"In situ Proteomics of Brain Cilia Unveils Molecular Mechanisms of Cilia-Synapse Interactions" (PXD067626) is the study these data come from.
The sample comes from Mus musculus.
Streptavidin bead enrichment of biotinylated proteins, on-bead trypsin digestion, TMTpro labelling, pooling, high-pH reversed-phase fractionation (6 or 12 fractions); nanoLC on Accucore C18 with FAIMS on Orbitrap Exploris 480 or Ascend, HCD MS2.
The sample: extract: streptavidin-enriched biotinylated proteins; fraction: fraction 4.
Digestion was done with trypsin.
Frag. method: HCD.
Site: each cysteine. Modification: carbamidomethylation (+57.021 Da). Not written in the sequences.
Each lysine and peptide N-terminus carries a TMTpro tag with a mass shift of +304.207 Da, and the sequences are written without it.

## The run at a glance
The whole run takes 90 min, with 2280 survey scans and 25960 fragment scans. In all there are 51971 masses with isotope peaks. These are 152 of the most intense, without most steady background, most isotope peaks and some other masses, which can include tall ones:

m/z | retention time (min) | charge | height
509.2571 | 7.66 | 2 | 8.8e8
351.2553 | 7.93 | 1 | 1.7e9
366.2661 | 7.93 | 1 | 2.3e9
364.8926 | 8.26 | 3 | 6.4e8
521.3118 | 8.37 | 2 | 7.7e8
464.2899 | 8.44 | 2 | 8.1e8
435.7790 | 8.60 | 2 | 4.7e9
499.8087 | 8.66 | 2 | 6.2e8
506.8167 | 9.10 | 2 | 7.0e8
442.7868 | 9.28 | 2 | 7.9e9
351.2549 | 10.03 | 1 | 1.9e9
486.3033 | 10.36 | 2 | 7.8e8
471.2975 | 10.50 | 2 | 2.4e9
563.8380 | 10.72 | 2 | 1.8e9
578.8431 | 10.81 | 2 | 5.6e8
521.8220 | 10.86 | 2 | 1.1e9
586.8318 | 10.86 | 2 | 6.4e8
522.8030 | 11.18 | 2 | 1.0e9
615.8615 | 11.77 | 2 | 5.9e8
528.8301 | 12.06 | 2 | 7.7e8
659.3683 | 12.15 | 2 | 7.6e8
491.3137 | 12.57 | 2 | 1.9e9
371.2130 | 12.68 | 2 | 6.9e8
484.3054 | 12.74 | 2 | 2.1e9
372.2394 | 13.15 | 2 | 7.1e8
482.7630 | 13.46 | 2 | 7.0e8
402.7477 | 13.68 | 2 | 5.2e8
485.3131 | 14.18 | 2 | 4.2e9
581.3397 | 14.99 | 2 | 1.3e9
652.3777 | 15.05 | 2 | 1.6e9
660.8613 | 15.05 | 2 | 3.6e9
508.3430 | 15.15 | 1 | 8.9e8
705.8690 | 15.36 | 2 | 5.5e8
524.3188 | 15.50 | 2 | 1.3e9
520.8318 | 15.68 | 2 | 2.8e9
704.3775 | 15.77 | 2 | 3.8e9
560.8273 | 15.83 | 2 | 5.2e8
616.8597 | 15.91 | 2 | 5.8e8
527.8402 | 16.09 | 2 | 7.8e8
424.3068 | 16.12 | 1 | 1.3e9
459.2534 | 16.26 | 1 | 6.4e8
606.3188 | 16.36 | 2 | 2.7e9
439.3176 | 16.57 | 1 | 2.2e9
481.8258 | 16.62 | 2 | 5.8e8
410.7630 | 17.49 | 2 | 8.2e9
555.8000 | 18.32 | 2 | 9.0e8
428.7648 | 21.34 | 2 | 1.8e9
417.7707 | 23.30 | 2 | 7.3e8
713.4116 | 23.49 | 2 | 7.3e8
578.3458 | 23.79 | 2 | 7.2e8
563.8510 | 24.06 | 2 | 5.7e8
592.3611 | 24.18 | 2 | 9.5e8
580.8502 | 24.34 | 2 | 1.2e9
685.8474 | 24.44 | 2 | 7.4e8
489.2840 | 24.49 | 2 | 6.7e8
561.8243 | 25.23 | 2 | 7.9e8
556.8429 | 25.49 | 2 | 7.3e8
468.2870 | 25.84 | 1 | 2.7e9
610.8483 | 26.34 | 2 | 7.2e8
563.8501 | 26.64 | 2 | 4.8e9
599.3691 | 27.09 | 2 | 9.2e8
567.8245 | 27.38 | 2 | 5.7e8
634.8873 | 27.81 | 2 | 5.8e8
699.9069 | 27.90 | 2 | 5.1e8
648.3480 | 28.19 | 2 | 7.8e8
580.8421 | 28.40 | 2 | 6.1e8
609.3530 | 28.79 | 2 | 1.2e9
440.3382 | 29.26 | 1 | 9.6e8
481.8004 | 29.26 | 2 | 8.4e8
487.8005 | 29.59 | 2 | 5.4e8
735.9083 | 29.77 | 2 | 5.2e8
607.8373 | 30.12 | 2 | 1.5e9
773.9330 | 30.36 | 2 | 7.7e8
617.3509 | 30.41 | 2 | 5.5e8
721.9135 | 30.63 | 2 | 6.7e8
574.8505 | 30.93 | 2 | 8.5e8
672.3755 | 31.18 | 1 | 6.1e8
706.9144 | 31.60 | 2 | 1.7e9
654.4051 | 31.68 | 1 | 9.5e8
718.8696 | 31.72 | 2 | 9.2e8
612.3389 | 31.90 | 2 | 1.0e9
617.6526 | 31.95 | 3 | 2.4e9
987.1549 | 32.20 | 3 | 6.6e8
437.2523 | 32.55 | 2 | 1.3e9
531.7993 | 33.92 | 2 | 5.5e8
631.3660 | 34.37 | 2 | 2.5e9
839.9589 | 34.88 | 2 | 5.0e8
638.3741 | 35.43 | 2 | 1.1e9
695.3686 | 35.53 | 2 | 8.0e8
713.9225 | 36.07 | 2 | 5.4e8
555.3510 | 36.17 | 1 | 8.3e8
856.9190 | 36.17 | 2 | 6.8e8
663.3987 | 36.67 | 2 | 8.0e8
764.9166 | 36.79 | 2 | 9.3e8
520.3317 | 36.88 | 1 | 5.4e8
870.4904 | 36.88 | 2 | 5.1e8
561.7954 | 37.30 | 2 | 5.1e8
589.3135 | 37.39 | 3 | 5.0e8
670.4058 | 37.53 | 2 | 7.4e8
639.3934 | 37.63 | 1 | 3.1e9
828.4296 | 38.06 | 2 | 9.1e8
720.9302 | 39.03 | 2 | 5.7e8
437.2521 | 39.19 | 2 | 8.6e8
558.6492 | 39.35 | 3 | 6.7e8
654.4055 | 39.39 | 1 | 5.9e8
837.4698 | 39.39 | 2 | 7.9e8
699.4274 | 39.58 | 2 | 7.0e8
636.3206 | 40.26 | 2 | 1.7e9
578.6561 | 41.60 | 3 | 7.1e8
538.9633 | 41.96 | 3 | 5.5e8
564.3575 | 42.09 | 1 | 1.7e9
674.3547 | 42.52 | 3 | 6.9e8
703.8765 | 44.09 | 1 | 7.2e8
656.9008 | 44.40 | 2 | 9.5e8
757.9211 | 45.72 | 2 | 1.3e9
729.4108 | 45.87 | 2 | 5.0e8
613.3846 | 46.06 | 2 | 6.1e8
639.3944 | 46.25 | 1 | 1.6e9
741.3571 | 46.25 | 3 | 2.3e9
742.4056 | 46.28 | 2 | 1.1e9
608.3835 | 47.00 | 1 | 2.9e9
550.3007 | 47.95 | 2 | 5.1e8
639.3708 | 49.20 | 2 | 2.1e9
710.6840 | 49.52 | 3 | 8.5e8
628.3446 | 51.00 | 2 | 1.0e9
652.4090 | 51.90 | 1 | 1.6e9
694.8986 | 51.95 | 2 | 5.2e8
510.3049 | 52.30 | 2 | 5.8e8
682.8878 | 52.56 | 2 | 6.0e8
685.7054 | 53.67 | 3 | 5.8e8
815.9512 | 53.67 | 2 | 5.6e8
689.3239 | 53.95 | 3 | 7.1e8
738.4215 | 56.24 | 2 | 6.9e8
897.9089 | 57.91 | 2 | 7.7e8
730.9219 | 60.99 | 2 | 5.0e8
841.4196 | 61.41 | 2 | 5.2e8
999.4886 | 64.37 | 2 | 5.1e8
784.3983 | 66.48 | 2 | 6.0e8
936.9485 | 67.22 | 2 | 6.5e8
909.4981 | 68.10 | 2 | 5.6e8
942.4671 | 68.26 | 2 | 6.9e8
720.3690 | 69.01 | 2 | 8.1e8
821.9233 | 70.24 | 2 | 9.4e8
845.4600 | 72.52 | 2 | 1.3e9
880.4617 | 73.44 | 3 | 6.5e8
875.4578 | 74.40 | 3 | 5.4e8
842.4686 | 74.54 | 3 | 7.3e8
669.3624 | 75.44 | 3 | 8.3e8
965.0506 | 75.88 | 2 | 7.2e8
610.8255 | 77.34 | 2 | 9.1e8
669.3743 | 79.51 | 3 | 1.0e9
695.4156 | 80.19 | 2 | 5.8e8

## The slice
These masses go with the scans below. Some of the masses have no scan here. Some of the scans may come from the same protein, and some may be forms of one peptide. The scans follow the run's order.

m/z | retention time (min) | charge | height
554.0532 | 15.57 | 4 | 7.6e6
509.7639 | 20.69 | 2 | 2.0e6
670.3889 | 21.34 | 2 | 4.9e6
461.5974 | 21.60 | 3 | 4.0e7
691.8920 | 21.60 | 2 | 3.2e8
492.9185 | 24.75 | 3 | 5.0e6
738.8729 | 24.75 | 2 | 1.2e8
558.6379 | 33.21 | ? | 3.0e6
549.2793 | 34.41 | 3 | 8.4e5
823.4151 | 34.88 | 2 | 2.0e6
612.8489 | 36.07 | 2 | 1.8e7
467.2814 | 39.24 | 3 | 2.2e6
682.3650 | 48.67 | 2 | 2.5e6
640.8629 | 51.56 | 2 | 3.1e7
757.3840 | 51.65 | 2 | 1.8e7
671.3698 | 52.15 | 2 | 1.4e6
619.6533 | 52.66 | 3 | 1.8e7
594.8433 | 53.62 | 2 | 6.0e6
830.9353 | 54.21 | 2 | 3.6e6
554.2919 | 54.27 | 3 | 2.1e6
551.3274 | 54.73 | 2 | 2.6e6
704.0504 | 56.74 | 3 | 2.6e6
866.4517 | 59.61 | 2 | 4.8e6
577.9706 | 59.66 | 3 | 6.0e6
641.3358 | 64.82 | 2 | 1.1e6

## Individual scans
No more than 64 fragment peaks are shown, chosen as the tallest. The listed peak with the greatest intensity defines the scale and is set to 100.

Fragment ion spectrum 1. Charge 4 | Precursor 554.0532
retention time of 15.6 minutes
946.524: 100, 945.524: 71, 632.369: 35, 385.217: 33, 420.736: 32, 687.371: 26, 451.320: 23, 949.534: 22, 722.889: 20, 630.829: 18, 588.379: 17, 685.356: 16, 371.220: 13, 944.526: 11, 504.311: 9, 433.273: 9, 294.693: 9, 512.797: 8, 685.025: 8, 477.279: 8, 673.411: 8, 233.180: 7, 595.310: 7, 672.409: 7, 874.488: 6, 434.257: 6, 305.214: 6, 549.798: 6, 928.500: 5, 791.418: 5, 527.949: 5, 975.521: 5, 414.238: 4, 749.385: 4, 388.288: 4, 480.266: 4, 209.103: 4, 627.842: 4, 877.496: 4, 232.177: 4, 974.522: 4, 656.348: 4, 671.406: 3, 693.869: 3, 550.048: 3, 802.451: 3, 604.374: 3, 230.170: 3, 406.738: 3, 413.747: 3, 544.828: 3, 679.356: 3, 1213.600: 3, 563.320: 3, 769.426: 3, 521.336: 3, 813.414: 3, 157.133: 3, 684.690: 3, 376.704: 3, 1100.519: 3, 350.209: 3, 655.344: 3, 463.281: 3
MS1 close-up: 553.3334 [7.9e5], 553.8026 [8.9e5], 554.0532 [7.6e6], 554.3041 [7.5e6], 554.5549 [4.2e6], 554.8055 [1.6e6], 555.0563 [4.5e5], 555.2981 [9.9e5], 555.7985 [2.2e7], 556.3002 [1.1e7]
Peptide: QAQHAIATEDQQHK [99%]
Protein: Serine/threonine-protein kinase mTOR (Mtor, Q9JLN9)
Identified fragments: 209.10 [int. HA], 294.69 [y2++], 305.21 [intact tag], 350.21 [y3-NH3++], 376.70 [b4-NH3++], 385.22 [b4++], 414.24 [y4-NH3++], 420.74 [b5++], 433.27 [b1], 451.32 [y1], 477.28 [b6++], 480.27 [y5++], 504.31 [b2], 512.80 [b7++], 527.95 [y11+++], 549.80 [parent-NH3++++], 550.05 [parent-NH3++++ isotope], 563.32 [b8++], 588.38 [y2], 595.31 [y7++], 604.37 [a3], 627.84 [b9++], 630.83 [y8++], 632.37 [b3], 685.36 [b10++], 687.37 [y9++], 722.89 [y10++], 749.39 [b11++], 769.43 [b4], 791.42 [y11++], 813.41 [b12++]

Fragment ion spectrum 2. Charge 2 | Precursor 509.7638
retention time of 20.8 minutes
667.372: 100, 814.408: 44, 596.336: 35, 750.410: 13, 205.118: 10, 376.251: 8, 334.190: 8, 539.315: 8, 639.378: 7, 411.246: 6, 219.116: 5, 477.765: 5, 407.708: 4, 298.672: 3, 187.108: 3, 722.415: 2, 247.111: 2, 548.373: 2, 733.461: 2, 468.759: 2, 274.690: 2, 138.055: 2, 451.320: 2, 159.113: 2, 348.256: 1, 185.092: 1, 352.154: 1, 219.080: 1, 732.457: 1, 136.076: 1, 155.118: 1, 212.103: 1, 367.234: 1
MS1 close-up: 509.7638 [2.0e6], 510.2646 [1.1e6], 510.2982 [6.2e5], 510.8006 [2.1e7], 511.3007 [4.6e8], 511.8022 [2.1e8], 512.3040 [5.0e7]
Peptide: AYGAM[Oxidation]VS [99%]
Protein: Serine/threonine-protein kinase mTOR (Mtor, Q9JLN9)
Identified fragments: 136.08 [Y immonium], 187.11 [y2-H2O], 205.12 [y2], 219.08 [int. AM[Oxidation]], 219.12 [int. M[Oxidation]V-CO], 247.11 [int. M[Oxidation]V], 348.26 [a1], 352.15 [y3], 376.25 [b1], 477.77 [parent-CH4SO++], 539.32 [b2], 596.34 [b3], 639.38 [a4], 667.37 [b4], 750.41 [b5-CH4SO], 814.41 [b5]

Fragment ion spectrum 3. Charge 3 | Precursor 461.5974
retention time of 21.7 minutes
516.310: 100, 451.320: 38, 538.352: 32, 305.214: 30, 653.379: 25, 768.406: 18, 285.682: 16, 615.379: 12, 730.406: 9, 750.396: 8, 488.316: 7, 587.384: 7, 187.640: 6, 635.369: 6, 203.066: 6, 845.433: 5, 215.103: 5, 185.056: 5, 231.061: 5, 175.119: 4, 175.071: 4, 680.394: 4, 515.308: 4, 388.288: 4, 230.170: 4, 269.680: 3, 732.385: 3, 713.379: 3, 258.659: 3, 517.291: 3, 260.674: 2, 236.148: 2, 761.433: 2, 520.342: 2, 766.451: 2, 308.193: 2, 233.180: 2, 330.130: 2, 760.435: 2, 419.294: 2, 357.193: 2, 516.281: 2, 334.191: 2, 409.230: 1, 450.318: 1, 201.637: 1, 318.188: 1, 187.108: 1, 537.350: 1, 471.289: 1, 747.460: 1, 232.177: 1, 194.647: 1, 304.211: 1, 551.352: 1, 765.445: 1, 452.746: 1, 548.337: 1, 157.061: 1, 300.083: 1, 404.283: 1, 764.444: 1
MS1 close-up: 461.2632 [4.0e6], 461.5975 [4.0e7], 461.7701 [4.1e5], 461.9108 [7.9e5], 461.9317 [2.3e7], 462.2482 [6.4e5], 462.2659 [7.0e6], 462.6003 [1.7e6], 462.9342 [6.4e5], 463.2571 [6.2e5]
Peptide: PNVDDSK [98%]
Protein: Peroxiredoxin-2 (Prdx2, Q61171)
Identified fragments: 175.07 [int. DS-CO], 185.06 [int. DS-H2O], 187.11 [int. VD-CO], 203.07 [int. DS], 215.10 [int. VD], 231.06 [int. DD], 260.67 [y2-H2O++], 269.68 [y2++], 305.21 [intact tag], 318.19 [y3-H2O++], 330.13 [int. VDD], 451.32 [y1], 488.32 [a2], 516.31 [b2], 520.34 [y2-H2O], 538.35 [y2], 587.38 [a3], 615.38 [b3], 635.37 [y3-H2O], 653.38 [y3], 713.38 [b4-NH3], 730.41 [b4], 750.40 [y4-H2O], 768.41 [y4], 845.43 [b5]

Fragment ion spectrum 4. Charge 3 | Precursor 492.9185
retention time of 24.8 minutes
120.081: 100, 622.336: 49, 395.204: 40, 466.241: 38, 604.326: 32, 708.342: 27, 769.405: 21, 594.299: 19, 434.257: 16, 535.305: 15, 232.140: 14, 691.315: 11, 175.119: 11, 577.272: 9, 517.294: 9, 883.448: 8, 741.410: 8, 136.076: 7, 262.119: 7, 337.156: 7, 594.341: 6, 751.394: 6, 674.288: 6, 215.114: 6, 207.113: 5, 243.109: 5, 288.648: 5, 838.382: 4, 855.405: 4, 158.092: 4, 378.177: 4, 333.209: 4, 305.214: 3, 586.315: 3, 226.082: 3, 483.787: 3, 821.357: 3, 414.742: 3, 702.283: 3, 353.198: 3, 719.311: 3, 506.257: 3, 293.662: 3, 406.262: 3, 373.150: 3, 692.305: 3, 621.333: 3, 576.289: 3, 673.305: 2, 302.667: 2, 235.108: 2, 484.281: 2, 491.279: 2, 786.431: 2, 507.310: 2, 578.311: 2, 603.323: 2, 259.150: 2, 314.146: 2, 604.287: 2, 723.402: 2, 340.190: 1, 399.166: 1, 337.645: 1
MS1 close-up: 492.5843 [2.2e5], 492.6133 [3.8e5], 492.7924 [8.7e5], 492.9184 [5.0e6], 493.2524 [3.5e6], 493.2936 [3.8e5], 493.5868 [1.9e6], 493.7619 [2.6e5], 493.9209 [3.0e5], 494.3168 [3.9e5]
Peptide: ETSFNQAYGR [99%]
Protein: Serine/threonine-protein kinase mTOR (Mtor, Q9JLN9)
Identified fragments: 120.08 [F immonium], 136.08 [Y immonium], 158.09 [y1-NH3], 175.12 [y1], 207.11 [int. SF-CO], 215.11 [y2-NH3], 232.14 [y2], 235.11 [int. SF], 243.11 [int. NQ], 262.12 [int. FN], 305.21 [intact tag], 314.15 [int. NQA], 378.18 [y3-NH3], 395.20 [y3], 406.26 [a1], 434.26 [b1], 466.24 [y4], 507.31 [a2], 517.29 [b2-H2O], 535.31 [b2], 577.27 [y5-NH3], 594.30 [y5], 594.34 [a3], 604.33 [b3-H2O], 622.34 [b3], 691.32 [y6-NH3], 708.34 [y6], 741.41 [a4], 751.39 [b4-H2O], 769.41 [b4], 838.38 [y7-NH3], 855.41 [y7], 883.45 [b5]

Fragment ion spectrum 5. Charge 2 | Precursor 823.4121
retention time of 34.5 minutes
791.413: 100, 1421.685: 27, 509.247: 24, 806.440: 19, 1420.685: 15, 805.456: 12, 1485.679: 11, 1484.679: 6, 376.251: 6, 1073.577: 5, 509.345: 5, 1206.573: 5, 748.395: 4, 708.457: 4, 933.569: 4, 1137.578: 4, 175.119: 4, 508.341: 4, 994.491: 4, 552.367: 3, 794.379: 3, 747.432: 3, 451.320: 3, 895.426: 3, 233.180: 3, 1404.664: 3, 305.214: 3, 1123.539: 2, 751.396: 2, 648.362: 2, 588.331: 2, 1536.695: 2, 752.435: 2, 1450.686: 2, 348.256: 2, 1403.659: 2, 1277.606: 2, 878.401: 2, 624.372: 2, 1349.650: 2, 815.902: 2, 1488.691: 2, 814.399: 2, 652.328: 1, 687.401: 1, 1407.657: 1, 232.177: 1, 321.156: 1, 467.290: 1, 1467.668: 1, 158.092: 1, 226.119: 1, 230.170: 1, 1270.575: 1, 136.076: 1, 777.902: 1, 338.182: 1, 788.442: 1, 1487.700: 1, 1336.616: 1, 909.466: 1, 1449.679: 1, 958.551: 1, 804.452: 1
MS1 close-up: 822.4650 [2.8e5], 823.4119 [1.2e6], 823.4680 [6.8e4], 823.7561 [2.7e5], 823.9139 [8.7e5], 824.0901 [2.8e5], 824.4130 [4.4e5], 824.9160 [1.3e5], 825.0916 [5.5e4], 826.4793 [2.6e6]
Peptide: AM[Oxidation]EVTGLDGNYR [99%]
Protein: Serine/threonine-protein kinase mTOR (Mtor, Q9JLN9)
Identified fragments: 136.08 [Y immonium], 158.09 [y1-NH3], 175.12 [y1], 305.21 [intact tag], 321.16 [y2-NH3], 338.18 [y2], 348.26 [a1], 376.25 [b1], 509.25 [y4], 588.33 [b3-CH4SO], 652.33 [b3], 687.40 [b4-CH4SO], 751.40 [b4], 788.44 [b5-CH4SO], 791.41 [parent-CH4SO++], 794.38 [y7], 814.40 [parent-H2O++], 878.40 [y8-NH3], 895.43 [y8], 909.47 [b6], 958.55 [b7-CH4SO], 994.49 [y9], 1073.58 [b8-CH4SO], 1123.54 [y10], 1137.58 [b8], 1206.57 [y11-CH4SO], 1270.58 [y11]

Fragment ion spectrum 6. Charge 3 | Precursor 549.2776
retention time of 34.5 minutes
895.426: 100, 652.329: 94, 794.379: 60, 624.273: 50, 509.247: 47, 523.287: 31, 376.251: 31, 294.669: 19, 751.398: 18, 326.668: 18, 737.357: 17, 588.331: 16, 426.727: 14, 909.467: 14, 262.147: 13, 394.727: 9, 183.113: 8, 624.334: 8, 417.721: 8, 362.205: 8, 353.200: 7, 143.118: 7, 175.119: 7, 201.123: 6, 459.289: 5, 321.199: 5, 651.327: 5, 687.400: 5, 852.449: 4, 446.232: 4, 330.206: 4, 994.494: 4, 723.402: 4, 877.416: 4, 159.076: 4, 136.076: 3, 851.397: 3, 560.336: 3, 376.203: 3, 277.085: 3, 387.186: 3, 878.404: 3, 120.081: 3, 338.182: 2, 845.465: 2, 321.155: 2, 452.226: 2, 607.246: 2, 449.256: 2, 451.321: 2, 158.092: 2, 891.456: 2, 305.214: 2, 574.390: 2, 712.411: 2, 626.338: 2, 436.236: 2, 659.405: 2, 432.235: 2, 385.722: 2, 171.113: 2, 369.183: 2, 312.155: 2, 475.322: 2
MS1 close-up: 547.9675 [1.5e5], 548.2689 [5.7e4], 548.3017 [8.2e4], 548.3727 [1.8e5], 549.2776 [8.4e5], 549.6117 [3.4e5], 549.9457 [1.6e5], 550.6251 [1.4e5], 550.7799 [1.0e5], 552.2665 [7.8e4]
The same neutral mass as scan 5, at another charge and at about the same time. Recurring here: scan 5's b4, b6, y1, y2, y4, y7, y8 and y9.
Peptide: AM[Oxidation]EVTGLDGNYR [99%]
Protein: Serine/threonine-protein kinase mTOR (Mtor, Q9JLN9)
Identified fragments: 136.08 [Y immonium], 143.12 [int. GL-CO], 158.09 [y1-NH3], 159.08 [int. TG], 171.11 [int. GL], 175.12 [y1], 183.11 [int. VT-H2O], 201.12 [int. VT], 277.09 [int. M[Oxidation]E], 305.21 [intact tag], 321.16 [y2-NH3], 338.18 [y2], 369.18 [y6++], 376.25 [b1], 387.19 [int. EVTG], 452.23 [y3], 459.29 [b2-CH4SO], 509.25 [y4], 523.29 [b2], 588.33 [b3-CH4SO], 607.25 [y5-NH3], 624.27 [y5], 624.33 [a3], 652.33 [b3], 687.40 [b4-CH4SO], 723.40 [a4], 737.36 [y6], 751.40 [b4], 794.38 [y7], 845.47 [b6-CH4SO], 852.45 [b5], 877.42 [y8-H2O], 878.40 [y8-NH3], 891.46 [b6-H2O], 895.43 [y8], 909.47 [b6], 994.49 [y9]

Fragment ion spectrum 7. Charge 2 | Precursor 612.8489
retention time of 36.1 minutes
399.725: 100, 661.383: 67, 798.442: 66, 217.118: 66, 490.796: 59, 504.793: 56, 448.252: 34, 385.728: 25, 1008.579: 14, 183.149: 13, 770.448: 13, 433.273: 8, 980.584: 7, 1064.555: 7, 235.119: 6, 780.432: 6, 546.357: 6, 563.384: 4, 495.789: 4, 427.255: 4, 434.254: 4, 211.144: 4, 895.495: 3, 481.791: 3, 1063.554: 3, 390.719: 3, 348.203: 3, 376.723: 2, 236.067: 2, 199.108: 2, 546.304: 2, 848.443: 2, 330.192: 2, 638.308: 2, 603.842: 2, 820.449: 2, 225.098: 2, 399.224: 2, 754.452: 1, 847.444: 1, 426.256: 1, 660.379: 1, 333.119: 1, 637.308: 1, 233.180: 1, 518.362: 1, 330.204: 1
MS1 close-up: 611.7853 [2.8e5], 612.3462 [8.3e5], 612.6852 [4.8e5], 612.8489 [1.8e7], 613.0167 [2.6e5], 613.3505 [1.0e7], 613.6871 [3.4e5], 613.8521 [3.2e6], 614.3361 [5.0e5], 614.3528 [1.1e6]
Peptide: QLDHPLPT [99%]
Protein: Serine/threonine-protein kinase mTOR (Mtor, Q9JLN9)
Identified fragments: 183.15 [int. PL-CO], 199.11 [y2-H2O], 211.14 [int. PL], 217.12 [y2], 235.12 [int. HP], 330.20 [y3], 348.20 [int. HPL], 390.72 [b4-H2O++], 399.73 [b4++], 427.26 [y4], 433.27 [b1], 448.25 [b5++], 495.79 [b6-H2O++], 504.79 [b6++], 518.36 [a2], 546.30 [y5-H2O], 546.36 [b2], 603.84 [parent-H2O++], 661.38 [b3], 770.45 [a4], 780.43 [b4-H2O], 798.44 [b4], 895.50 [b5], 980.58 [a6], 1008.58 [b6]

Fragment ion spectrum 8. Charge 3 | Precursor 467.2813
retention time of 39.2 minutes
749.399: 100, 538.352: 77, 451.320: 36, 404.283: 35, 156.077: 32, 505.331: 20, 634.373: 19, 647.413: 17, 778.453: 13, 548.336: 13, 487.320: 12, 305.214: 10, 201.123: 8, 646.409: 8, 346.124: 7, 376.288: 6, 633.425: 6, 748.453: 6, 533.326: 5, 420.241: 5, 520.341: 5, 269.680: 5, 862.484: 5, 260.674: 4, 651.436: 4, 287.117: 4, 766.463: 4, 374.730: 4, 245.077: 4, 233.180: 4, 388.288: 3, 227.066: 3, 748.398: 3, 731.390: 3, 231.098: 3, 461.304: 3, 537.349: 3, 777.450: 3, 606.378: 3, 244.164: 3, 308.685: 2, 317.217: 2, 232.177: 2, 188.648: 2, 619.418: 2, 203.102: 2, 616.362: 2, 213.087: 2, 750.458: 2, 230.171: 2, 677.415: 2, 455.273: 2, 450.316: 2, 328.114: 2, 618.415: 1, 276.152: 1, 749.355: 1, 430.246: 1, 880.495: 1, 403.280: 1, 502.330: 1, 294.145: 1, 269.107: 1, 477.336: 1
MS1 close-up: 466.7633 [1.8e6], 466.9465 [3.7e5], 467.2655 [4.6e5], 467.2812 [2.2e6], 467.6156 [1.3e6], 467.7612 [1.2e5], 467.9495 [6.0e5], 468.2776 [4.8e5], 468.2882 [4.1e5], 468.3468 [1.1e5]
Peptide: VTEDLSK [99%]
Protein: Serine/threonine-protein kinase mTOR (Mtor, Q9JLN9)
Identified fragments: 201.12 [int. LS], 203.10 [int. TE-CO], 213.09 [int. TE-H2O], 227.07 [int. ED-H2O], 231.10 [int. TE], 245.08 [int. ED], 260.67 [y2-H2O++], 269.68 [y2++], 305.21 [intact tag], 317.22 [y3-H2O++], 328.11 [int. TED-H2O], 346.12 [int. TED], 374.73 [y4-H2O++], 376.29 [a1], 404.28 [b1], 451.32 [y1], 477.34 [a2], 487.32 [b2-H2O], 505.33 [b2], 520.34 [y2-H2O], 538.35 [y2], 606.38 [a3], 616.36 [b3-H2O], 633.43 [y3-H2O], 634.37 [b3], 651.44 [y3], 731.39 [b4-H2O], 748.45 [y4-H2O], 749.40 [b4], 766.46 [y4], 862.48 [b5]

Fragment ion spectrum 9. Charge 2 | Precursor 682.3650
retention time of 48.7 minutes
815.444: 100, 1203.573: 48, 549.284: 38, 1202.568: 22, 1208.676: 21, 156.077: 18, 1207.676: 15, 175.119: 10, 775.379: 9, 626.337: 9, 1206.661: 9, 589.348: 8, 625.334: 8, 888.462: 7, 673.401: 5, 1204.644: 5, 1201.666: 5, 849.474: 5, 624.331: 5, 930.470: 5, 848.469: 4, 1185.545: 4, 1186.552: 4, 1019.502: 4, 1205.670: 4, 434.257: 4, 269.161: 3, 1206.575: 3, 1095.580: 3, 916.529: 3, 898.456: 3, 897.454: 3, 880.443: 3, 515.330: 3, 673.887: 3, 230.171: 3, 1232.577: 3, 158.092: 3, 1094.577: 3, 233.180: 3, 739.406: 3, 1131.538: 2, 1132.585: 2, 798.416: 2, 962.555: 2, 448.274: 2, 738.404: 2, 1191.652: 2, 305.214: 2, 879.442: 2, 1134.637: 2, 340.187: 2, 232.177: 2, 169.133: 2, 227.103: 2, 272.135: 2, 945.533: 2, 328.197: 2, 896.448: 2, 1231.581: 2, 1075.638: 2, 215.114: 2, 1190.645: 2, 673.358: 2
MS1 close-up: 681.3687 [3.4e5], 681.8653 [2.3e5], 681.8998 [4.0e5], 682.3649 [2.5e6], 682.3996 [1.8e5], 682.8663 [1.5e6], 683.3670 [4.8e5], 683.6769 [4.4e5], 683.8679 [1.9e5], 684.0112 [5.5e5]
Peptide: EDPELMLGR [99%]
Protein: Serine/threonine-protein kinase mTOR (Mtor, Q9JLN9)
Identified fragments: 158.09 [y1-NH3], 175.12 [y1], 215.11 [y2-NH3], 227.10 [int. PE], 305.21 [intact tag], 328.20 [y3-NH3], 340.19 [int. PEL], 434.26 [b1], 549.28 [b2], 589.35 [y5], 673.36 [parent-H2O++], 775.38 [b4], 798.42 [y7-NH3], 815.44 [y7], 888.46 [b5], 930.47 [y8], 1019.50 [b6], 1132.59 [b7]

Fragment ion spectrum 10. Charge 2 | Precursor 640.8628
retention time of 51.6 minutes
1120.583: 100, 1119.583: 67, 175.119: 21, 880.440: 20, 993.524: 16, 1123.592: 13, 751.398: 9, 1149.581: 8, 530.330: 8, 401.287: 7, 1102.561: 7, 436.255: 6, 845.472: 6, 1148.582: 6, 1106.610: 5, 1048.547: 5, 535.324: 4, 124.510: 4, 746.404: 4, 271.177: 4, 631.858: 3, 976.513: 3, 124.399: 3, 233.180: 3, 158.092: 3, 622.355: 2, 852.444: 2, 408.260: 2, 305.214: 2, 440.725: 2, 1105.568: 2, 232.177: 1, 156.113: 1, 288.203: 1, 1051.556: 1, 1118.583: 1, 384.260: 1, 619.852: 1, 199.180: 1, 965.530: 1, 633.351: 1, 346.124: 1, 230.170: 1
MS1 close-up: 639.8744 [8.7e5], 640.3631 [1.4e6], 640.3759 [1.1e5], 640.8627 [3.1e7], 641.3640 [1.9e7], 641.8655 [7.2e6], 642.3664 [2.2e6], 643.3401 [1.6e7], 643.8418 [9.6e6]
Peptide: MVSEELIR [99%]
Protein: Serine/threonine-protein kinase mTOR (Mtor, Q9JLN9)
Identified fragments: 158.09 [y1-NH3], 175.12 [y1], 271.18 [y2-NH3], 288.20 [y2], 305.21 [intact tag], 346.12 [int. SEE], 384.26 [y3-NH3], 401.29 [y3], 408.26 [a1], 436.26 [b1], 530.33 [y4], 535.32 [b2], 622.36 [b3], 631.86 [parent-H2O++], 746.40 [y6], 751.40 [b4], 845.47 [y7], 852.44 [a5], 880.44 [b5], 965.53 [a6], 993.52 [b6], 1106.61 [b7]

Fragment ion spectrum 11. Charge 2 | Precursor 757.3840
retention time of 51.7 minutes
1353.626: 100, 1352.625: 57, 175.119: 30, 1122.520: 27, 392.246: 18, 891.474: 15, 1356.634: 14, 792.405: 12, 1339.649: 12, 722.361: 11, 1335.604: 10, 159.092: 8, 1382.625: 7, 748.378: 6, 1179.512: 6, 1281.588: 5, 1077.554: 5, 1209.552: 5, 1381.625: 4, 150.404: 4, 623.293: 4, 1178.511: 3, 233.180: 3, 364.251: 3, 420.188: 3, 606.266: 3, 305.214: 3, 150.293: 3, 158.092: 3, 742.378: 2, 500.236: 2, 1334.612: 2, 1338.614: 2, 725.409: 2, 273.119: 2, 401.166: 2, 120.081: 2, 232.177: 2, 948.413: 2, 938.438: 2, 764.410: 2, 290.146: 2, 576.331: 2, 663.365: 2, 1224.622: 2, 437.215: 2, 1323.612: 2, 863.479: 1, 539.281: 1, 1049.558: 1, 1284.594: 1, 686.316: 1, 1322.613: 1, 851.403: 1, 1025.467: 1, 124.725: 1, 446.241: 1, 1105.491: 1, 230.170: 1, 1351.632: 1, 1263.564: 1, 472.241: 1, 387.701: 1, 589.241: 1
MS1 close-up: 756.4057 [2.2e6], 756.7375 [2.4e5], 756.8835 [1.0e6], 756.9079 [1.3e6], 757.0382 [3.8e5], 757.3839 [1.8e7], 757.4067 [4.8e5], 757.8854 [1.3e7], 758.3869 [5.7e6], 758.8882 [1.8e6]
Peptide: SPSSEVWFDR [99%]
Protein: Serine/threonine-protein kinase mTOR (Mtor, Q9JLN9)
Identified fragments: 120.08 [F immonium], 158.09 [y1-NH3], 159.09 [W immonium], 175.12 [y1], 273.12 [y2-NH3], 290.15 [y2], 305.21 [intact tag], 364.25 [a1], 392.25 [b1], 401.17 [int. PSSE], 420.19 [y3-NH3], 437.22 [y3], 500.24 [int. PSSEV], 576.33 [b3], 606.27 [y4-NH3], 623.29 [y4], 663.37 [b4], 686.32 [int. PSSEVW], 722.36 [y5], 748.38 [parent-H2O++], 764.41 [a5], 792.41 [b5], 851.40 [y6], 863.48 [a6], 891.47 [b6], 938.44 [y7], 1025.47 [y8], 1049.56 [a7], 1077.55 [b7], 1105.49 [y9-NH3], 1122.52 [y9], 1224.62 [b8], 1339.65 [b9]

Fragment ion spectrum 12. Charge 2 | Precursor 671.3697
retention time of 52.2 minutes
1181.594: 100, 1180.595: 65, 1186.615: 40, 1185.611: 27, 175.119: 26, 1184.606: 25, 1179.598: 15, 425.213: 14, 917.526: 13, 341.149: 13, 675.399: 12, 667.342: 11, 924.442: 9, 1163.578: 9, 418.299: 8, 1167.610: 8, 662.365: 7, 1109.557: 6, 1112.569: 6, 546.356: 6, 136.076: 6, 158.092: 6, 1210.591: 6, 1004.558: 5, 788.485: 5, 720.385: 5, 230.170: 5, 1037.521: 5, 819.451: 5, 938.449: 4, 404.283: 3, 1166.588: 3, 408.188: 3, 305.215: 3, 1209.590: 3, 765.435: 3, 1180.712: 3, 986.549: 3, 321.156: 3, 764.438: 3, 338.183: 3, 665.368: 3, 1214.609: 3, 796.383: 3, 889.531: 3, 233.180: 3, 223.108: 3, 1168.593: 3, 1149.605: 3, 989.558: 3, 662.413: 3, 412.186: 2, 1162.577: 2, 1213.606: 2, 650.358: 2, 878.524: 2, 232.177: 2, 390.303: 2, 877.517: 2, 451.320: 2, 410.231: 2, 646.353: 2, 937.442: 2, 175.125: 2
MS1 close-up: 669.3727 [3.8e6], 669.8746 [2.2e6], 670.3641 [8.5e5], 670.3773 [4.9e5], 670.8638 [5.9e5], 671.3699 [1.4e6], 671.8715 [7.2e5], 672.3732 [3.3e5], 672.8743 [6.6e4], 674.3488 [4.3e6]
Peptide: LQELESYR [99%]
Protein: Dehydrogenase/reductase SDR family member 6 (Bdh2, Q8JZV9)
Identified fragments: 136.08 [Y immonium], 158.09 [y1-NH3], 175.12 [y1], 305.22 [intact tag], 321.16 [y2-NH3], 338.18 [y2], 390.30 [a1], 408.19 [y3-NH3], 418.30 [b1], 425.21 [y3], 546.36 [b2], 662.37 [parent-H2O++], 667.34 [y5], 675.40 [b3], 788.49 [b4], 796.38 [y6], 889.53 [a5], 917.53 [b5], 924.44 [y7], 986.55 [b6-H2O], 1004.56 [b6], 1149.61 [b7-H2O]

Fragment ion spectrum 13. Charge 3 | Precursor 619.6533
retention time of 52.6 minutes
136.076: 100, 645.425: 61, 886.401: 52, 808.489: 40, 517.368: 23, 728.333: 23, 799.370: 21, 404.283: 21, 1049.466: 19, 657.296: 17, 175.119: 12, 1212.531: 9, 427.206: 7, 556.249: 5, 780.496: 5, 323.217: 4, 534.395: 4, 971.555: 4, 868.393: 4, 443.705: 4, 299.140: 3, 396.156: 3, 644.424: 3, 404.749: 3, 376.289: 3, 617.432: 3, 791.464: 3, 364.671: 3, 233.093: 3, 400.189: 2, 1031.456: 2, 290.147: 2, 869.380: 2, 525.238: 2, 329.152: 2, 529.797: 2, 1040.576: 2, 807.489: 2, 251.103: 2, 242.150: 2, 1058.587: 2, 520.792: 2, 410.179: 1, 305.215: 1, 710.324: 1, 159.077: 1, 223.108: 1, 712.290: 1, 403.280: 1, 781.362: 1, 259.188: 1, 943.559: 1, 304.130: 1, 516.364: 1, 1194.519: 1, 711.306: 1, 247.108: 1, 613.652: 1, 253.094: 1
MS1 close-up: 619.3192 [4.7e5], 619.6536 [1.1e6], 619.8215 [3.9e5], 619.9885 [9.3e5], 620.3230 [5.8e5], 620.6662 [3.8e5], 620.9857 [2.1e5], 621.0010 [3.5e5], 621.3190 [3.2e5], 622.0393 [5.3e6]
Peptide: VLQYYSAATEHDR [99%]
Protein: Serine/threonine-protein kinase mTOR (Mtor, Q9JLN9)
Identified fragments: 136.08 [Y immonium], 159.08 [int. SA], 175.12 [y1], 223.11 [int. YS-CO], 233.09 [int. YS-H2O], 242.15 [int. LQ], 251.10 [int. YS], 253.09 [int. HD], 290.15 [y2], 305.22 [intact tag], 329.15 [y5++], 364.67 [y6++], 376.29 [a1], 400.19 [y7++], 404.28 [b1], 410.18 [y3-NH3], 427.21 [y3], 443.71 [y8++], 517.37 [b2], 525.24 [y9++], 556.25 [y4], 613.65 [parent-H2O+++], 617.43 [a3], 645.43 [b3], 657.30 [y5], 710.32 [y6-H2O], 711.31 [y6-NH3], 728.33 [y6], 780.50 [a4], 781.36 [y7-H2O], 791.46 [b4-NH3], 799.37 [y7], 808.49 [b4], 868.39 [y8-H2O], 869.38 [y8-NH3], 886.40 [y8], 943.56 [a5], 971.56 [b5], 1031.46 [y9-H2O], 1040.58 [b6-H2O], 1049.47 [y9], 1058.59 [b6], 1194.52 [y10-H2O], 1212.53 [y10]

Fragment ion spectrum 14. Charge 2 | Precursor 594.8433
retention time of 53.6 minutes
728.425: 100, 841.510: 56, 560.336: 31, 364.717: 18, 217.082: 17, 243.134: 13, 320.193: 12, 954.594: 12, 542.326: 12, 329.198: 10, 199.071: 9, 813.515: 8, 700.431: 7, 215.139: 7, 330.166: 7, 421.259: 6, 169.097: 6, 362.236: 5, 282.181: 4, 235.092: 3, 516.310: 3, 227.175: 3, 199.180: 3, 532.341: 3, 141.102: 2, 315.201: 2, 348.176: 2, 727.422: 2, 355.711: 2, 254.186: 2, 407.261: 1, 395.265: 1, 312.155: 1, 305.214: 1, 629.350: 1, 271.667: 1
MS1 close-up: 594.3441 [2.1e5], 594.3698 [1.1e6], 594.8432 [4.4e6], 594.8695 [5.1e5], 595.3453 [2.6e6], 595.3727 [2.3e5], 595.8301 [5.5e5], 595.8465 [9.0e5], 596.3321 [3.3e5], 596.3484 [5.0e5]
Peptide: GPTPAILES [99%]
Protein: Serine/threonine-protein kinase mTOR (Mtor, Q9JLN9)
Identified fragments: 141.10 [int. PA-CO], 169.10 [int. PA], 199.18 [int. IL-CO], 215.14 [int. LE-CO], 217.08 [y2-H2O], 227.18 [int. IL], 235.09 [y2], 243.13 [int. LE], 282.18 [int. PAI], 305.21 [intact tag], 330.17 [y3-H2O], 348.18 [y3], 362.24 [b1], 395.27 [int. PAIL], 532.34 [a3], 542.33 [b3-H2O], 560.34 [b3], 629.35 [y6], 700.43 [a5], 728.43 [b5], 813.52 [a6], 841.51 [b6], 954.59 [b7]

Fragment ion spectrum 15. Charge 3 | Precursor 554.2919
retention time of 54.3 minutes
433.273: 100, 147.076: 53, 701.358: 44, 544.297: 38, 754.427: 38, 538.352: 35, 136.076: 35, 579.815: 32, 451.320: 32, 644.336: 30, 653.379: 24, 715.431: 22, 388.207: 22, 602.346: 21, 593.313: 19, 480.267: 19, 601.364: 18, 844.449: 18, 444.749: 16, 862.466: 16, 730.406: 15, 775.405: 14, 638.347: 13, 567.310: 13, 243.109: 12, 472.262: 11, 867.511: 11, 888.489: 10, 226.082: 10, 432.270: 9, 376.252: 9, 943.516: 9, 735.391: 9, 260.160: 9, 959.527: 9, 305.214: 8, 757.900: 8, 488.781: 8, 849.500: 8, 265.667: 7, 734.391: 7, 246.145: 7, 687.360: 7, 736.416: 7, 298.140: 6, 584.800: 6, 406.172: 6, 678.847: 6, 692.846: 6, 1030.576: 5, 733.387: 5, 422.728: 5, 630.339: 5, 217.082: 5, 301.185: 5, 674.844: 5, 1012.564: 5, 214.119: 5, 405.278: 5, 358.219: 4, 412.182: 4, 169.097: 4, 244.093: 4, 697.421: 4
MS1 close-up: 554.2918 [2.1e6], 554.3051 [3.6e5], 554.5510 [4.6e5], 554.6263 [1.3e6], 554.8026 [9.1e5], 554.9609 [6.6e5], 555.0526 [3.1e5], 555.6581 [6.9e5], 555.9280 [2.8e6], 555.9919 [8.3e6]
Peptide: FDAHLAQAENLQ [99%]
Protein: Serine/threonine-protein kinase mTOR (Mtor, Q9JLN9)
Identified fragments: 147.08 [y1], 260.16 [y2], 305.21 [intact tag], 388.21 [b4++], 444.75 [b5++], 480.27 [b6++], 544.30 [b7++], 567.31 [b2], 579.82 [b8++], 638.35 [b3], 644.34 [b9++], 692.85 [b10-NH3++], 701.36 [b10++], 757.90 [b11++], 775.41 [b4], 888.49 [b5], 959.53 [b6]

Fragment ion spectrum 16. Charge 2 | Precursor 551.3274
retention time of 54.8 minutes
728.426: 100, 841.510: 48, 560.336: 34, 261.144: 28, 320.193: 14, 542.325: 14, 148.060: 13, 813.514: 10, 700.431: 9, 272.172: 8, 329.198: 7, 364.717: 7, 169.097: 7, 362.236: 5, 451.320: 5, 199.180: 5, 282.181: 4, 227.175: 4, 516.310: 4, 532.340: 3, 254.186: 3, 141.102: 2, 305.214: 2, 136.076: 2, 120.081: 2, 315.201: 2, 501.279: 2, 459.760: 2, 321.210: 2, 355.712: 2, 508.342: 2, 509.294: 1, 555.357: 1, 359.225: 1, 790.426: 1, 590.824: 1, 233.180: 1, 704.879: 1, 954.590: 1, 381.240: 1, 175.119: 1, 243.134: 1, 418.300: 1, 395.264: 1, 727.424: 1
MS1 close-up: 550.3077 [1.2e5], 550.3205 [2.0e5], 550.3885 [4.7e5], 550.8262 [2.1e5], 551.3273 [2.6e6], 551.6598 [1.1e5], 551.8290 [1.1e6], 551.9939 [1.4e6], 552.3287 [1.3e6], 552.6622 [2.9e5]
Relative to scan 14, the neutral mass is about 87.03 Da lighter. The peaks in common include scan 14's b1, b3, b5, b6 and b7. Shifted by that mass: scan 14's y2 to 148.06 (y1 here), y3 to 261.14 (y2 here).
Peptide: GPTPAILE [98%]
Protein: Serine/threonine-protein kinase mTOR (Mtor, Q9JLN9)
Identified fragments: 141.10 [int. PA-CO], 148.06 [y1], 169.10 [int. PA], 199.18 [int. IL-CO], 227.18 [int. IL], 243.13 [y2-H2O], 261.14 [y2], 282.18 [int. PAI], 305.21 [intact tag], 362.24 [b1], 395.26 [int. PAIL], 532.34 [a3], 560.34 [b3], 700.43 [a5], 728.43 [b5], 813.51 [a6], 841.51 [b6], 954.59 [b7]

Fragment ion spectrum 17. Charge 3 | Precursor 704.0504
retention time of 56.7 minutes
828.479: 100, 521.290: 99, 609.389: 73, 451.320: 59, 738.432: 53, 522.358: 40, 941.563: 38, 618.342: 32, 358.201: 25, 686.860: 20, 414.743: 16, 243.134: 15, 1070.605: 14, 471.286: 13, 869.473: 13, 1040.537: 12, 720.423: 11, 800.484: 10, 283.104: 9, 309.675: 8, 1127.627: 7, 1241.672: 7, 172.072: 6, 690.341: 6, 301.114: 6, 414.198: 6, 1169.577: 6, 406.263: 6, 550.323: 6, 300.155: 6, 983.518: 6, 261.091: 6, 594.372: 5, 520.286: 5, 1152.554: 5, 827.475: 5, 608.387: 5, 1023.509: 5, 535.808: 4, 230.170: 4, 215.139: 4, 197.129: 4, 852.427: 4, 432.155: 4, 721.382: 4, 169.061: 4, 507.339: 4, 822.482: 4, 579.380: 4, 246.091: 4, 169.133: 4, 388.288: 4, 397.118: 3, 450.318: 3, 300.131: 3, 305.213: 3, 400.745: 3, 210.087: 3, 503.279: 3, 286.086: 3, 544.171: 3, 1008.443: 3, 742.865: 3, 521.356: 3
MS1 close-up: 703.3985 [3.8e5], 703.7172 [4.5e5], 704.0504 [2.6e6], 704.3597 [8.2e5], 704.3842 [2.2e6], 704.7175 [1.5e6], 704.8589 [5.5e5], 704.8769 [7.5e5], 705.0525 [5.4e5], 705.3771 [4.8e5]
Peptide: TDPPIIEGNMESAK [99%]
Protein: Contactin-1 (Cntn1, P12960)
Identified fragments: 172.07 [int. GN], 215.14 [int. IE-CO], 243.13 [int. IE], 246.09 [int. NM], 261.09 [int. ME], 283.10 [int. EGN-H2O], 300.16 [int. IEG], 301.11 [int. EGN], 305.21 [intact tag], 406.26 [b1], 414.20 [int. IEGN], 432.16 [int. EGNM], 451.32 [y1], 503.28 [b2-H2O], 521.29 [b2], 522.36 [y2], 550.32 [int. PPIIE], 609.39 [y3], 618.34 [b3], 720.42 [y4-H2O], 738.43 [y4], 800.48 [a5], 828.48 [b5], 869.47 [y5], 941.56 [b6], 983.52 [y6], 1023.51 [y7-NH3], 1040.54 [y7], 1070.61 [b7], 1127.63 [b8], 1152.55 [y8-NH3], 1169.58 [y8], 1241.67 [b9]

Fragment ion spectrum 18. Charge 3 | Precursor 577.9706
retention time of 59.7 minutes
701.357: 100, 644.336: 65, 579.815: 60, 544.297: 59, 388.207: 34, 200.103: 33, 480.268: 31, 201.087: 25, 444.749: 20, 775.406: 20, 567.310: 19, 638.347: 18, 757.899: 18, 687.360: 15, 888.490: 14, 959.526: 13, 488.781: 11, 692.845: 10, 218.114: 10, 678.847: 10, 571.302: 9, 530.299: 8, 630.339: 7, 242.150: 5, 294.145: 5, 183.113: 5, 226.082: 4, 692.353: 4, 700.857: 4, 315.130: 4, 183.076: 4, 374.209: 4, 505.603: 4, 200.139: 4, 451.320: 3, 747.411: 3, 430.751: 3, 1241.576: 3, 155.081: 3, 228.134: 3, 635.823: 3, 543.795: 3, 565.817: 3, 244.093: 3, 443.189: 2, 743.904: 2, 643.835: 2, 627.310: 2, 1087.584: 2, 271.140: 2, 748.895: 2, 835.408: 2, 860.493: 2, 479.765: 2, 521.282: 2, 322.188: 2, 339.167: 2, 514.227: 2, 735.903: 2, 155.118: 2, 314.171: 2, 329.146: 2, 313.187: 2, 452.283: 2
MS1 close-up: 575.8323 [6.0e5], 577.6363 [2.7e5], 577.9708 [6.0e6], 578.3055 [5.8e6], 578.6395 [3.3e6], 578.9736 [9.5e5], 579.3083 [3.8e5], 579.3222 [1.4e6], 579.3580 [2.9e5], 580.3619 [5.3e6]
Compared with scan 15, the neutral mass is about 71.04 Da heavier. Recurring here: that scan's b5++, b6, b6++, b7++, b8++, b9++, b10++ and b11++. Shifted by that mass: that scan's y1 to 218.11 (y2 here).
Peptide: FDAHLAQAENLQA [99%]
Protein: Serine/threonine-protein kinase mTOR (Mtor, Q9JLN9)
Identified fragments: 200.10 [y2-H2O], 200.14 [int. NL-CO], 201.09 [y2-NH3], 218.11 [y2], 226.08 [int. EN-H2O], 228.13 [int. NL], 242.15 [int. LQ], 244.09 [int. EN], 271.14 [int. AQA], 313.19 [y3-H2O], 314.17 [y3-NH3], 315.13 [int. AEN], 322.19 [int. AHL], 329.15 [int. QAE], 388.21 [b4++], 443.19 [int. QAEN], 444.75 [b5++], 452.28 [b1], 480.27 [b6++], 544.30 [b7++], 567.31 [b2], 571.30 [b8-NH3++], 579.82 [b8++], 627.31 [y6-H2O], 635.82 [b9-NH3++], 638.35 [b3], 644.34 [b9++], 692.35 [b10-H2O++], 692.85 [b10-NH3++], 701.36 [b10++], 747.41 [a4], 748.90 [b11-H2O++], 757.90 [b11++], 775.41 [b4], 860.49 [a5], 888.49 [b5], 959.53 [b6], 1087.58 [b7]

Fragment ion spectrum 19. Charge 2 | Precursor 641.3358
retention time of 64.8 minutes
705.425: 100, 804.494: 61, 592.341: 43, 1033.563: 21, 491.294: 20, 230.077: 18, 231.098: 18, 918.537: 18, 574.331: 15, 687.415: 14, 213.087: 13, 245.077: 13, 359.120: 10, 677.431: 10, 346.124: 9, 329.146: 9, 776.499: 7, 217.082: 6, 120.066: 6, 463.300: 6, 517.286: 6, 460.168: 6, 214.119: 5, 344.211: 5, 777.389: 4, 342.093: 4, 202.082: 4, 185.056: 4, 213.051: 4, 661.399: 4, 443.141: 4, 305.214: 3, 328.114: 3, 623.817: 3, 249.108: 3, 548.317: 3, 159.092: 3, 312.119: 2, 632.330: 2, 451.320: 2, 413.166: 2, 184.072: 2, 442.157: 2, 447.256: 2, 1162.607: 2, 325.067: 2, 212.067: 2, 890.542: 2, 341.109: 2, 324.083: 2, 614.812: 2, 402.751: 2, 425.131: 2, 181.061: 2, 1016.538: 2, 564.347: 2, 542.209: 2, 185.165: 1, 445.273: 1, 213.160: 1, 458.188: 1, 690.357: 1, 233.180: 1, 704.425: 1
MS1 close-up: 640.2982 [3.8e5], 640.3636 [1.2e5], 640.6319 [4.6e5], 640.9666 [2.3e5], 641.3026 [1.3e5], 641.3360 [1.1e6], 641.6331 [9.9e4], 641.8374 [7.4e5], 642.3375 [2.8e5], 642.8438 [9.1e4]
Peptide: WTLVNDET [99%]
Protein: Serine/threonine-protein kinase mTOR (Mtor, Q9JLN9)
Identified fragments: 120.07 [y1], 159.09 [W immonium], 185.17 [int. LV-CO], 202.08 [int. ND-CO], 213.16 [int. LV], 214.12 [int. VN], 217.08 [int. DE-CO], 230.08 [int. ND], 231.10 [y2-H2O], 245.08 [int. DE], 249.11 [y2], 305.21 [intact tag], 329.15 [int. VND], 341.11 [int. NDE-H2O], 346.12 [y3-H2O], 359.12 [int. NDE], 458.19 [int. VNDE], 460.17 [y4-H2O], 463.30 [a1], 491.29 [b1], 564.35 [a2], 574.33 [b2-H2O], 592.34 [b2], 632.33 [parent-H2O++], 677.43 [a3], 687.42 [b3-H2O], 705.43 [b3], 776.50 [a4], 804.49 [b4], 890.54 [a5], 918.54 [b5], 1016.54 [b6-NH3], 1033.56 [b6], 1162.61 [b7]

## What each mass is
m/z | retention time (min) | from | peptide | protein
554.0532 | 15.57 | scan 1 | QAQHAIATEDQQHK | Mtor
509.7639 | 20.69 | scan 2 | AYGAM[Oxidation]VS | Mtor
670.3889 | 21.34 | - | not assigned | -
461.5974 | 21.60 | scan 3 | PNVDDSK | Prdx2
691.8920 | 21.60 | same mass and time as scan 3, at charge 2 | PNVDDSK | Prdx2
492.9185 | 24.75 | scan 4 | ETSFNQAYGR | Mtor
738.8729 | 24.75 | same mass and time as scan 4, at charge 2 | ETSFNQAYGR | Mtor
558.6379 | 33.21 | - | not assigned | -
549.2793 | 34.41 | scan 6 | AM[Oxidation]EVTGLDGNYR | Mtor
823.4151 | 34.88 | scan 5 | AM[Oxidation]EVTGLDGNYR | Mtor
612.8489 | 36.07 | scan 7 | QLDHPLPT | Mtor
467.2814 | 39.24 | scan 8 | VTEDLSK | Mtor
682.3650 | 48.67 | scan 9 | EDPELMLGR | Mtor
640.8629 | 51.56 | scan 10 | MVSEELIR | Mtor
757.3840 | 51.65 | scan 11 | SPSSEVWFDR | Mtor
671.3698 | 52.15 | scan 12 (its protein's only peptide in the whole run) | LQELESYR | Bdh2 (rests on one peptide)
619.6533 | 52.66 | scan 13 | VLQYYSAATEHDR | Mtor
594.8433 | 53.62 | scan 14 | GPTPAILES | Mtor
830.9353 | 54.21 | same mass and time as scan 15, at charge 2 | FDAHLAQAENLQ | Mtor
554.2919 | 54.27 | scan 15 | FDAHLAQAENLQ | Mtor
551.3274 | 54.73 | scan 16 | GPTPAILE | Mtor
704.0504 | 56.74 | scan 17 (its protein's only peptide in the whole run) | TDPPIIEGNMESAK | Cntn1 (rests on one peptide)
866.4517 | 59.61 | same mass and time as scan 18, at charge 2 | FDAHLAQAENLQA | Mtor
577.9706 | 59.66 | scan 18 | FDAHLAQAENLQA | Mtor
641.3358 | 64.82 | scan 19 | WTLVNDET | Mtor

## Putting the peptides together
- Scans 1, 2, 4, 5, 6, 7, 8, 9, 10, 11, 13, 14, 15, 16, 18 and 19: 15 peptides of Serine/threonine-protein kinase mTOR (Mtor, Q9JLN9). These scans cover residues 683-695, 1407-1415, 1472-1480, 1501-1508, 1586-1592, 1684-1691, 1727-1740, 1772-1784, 1869-1875, 2011-2018, 2067-2076, 2307-2316 and 2386-2397 of its 2549 residues.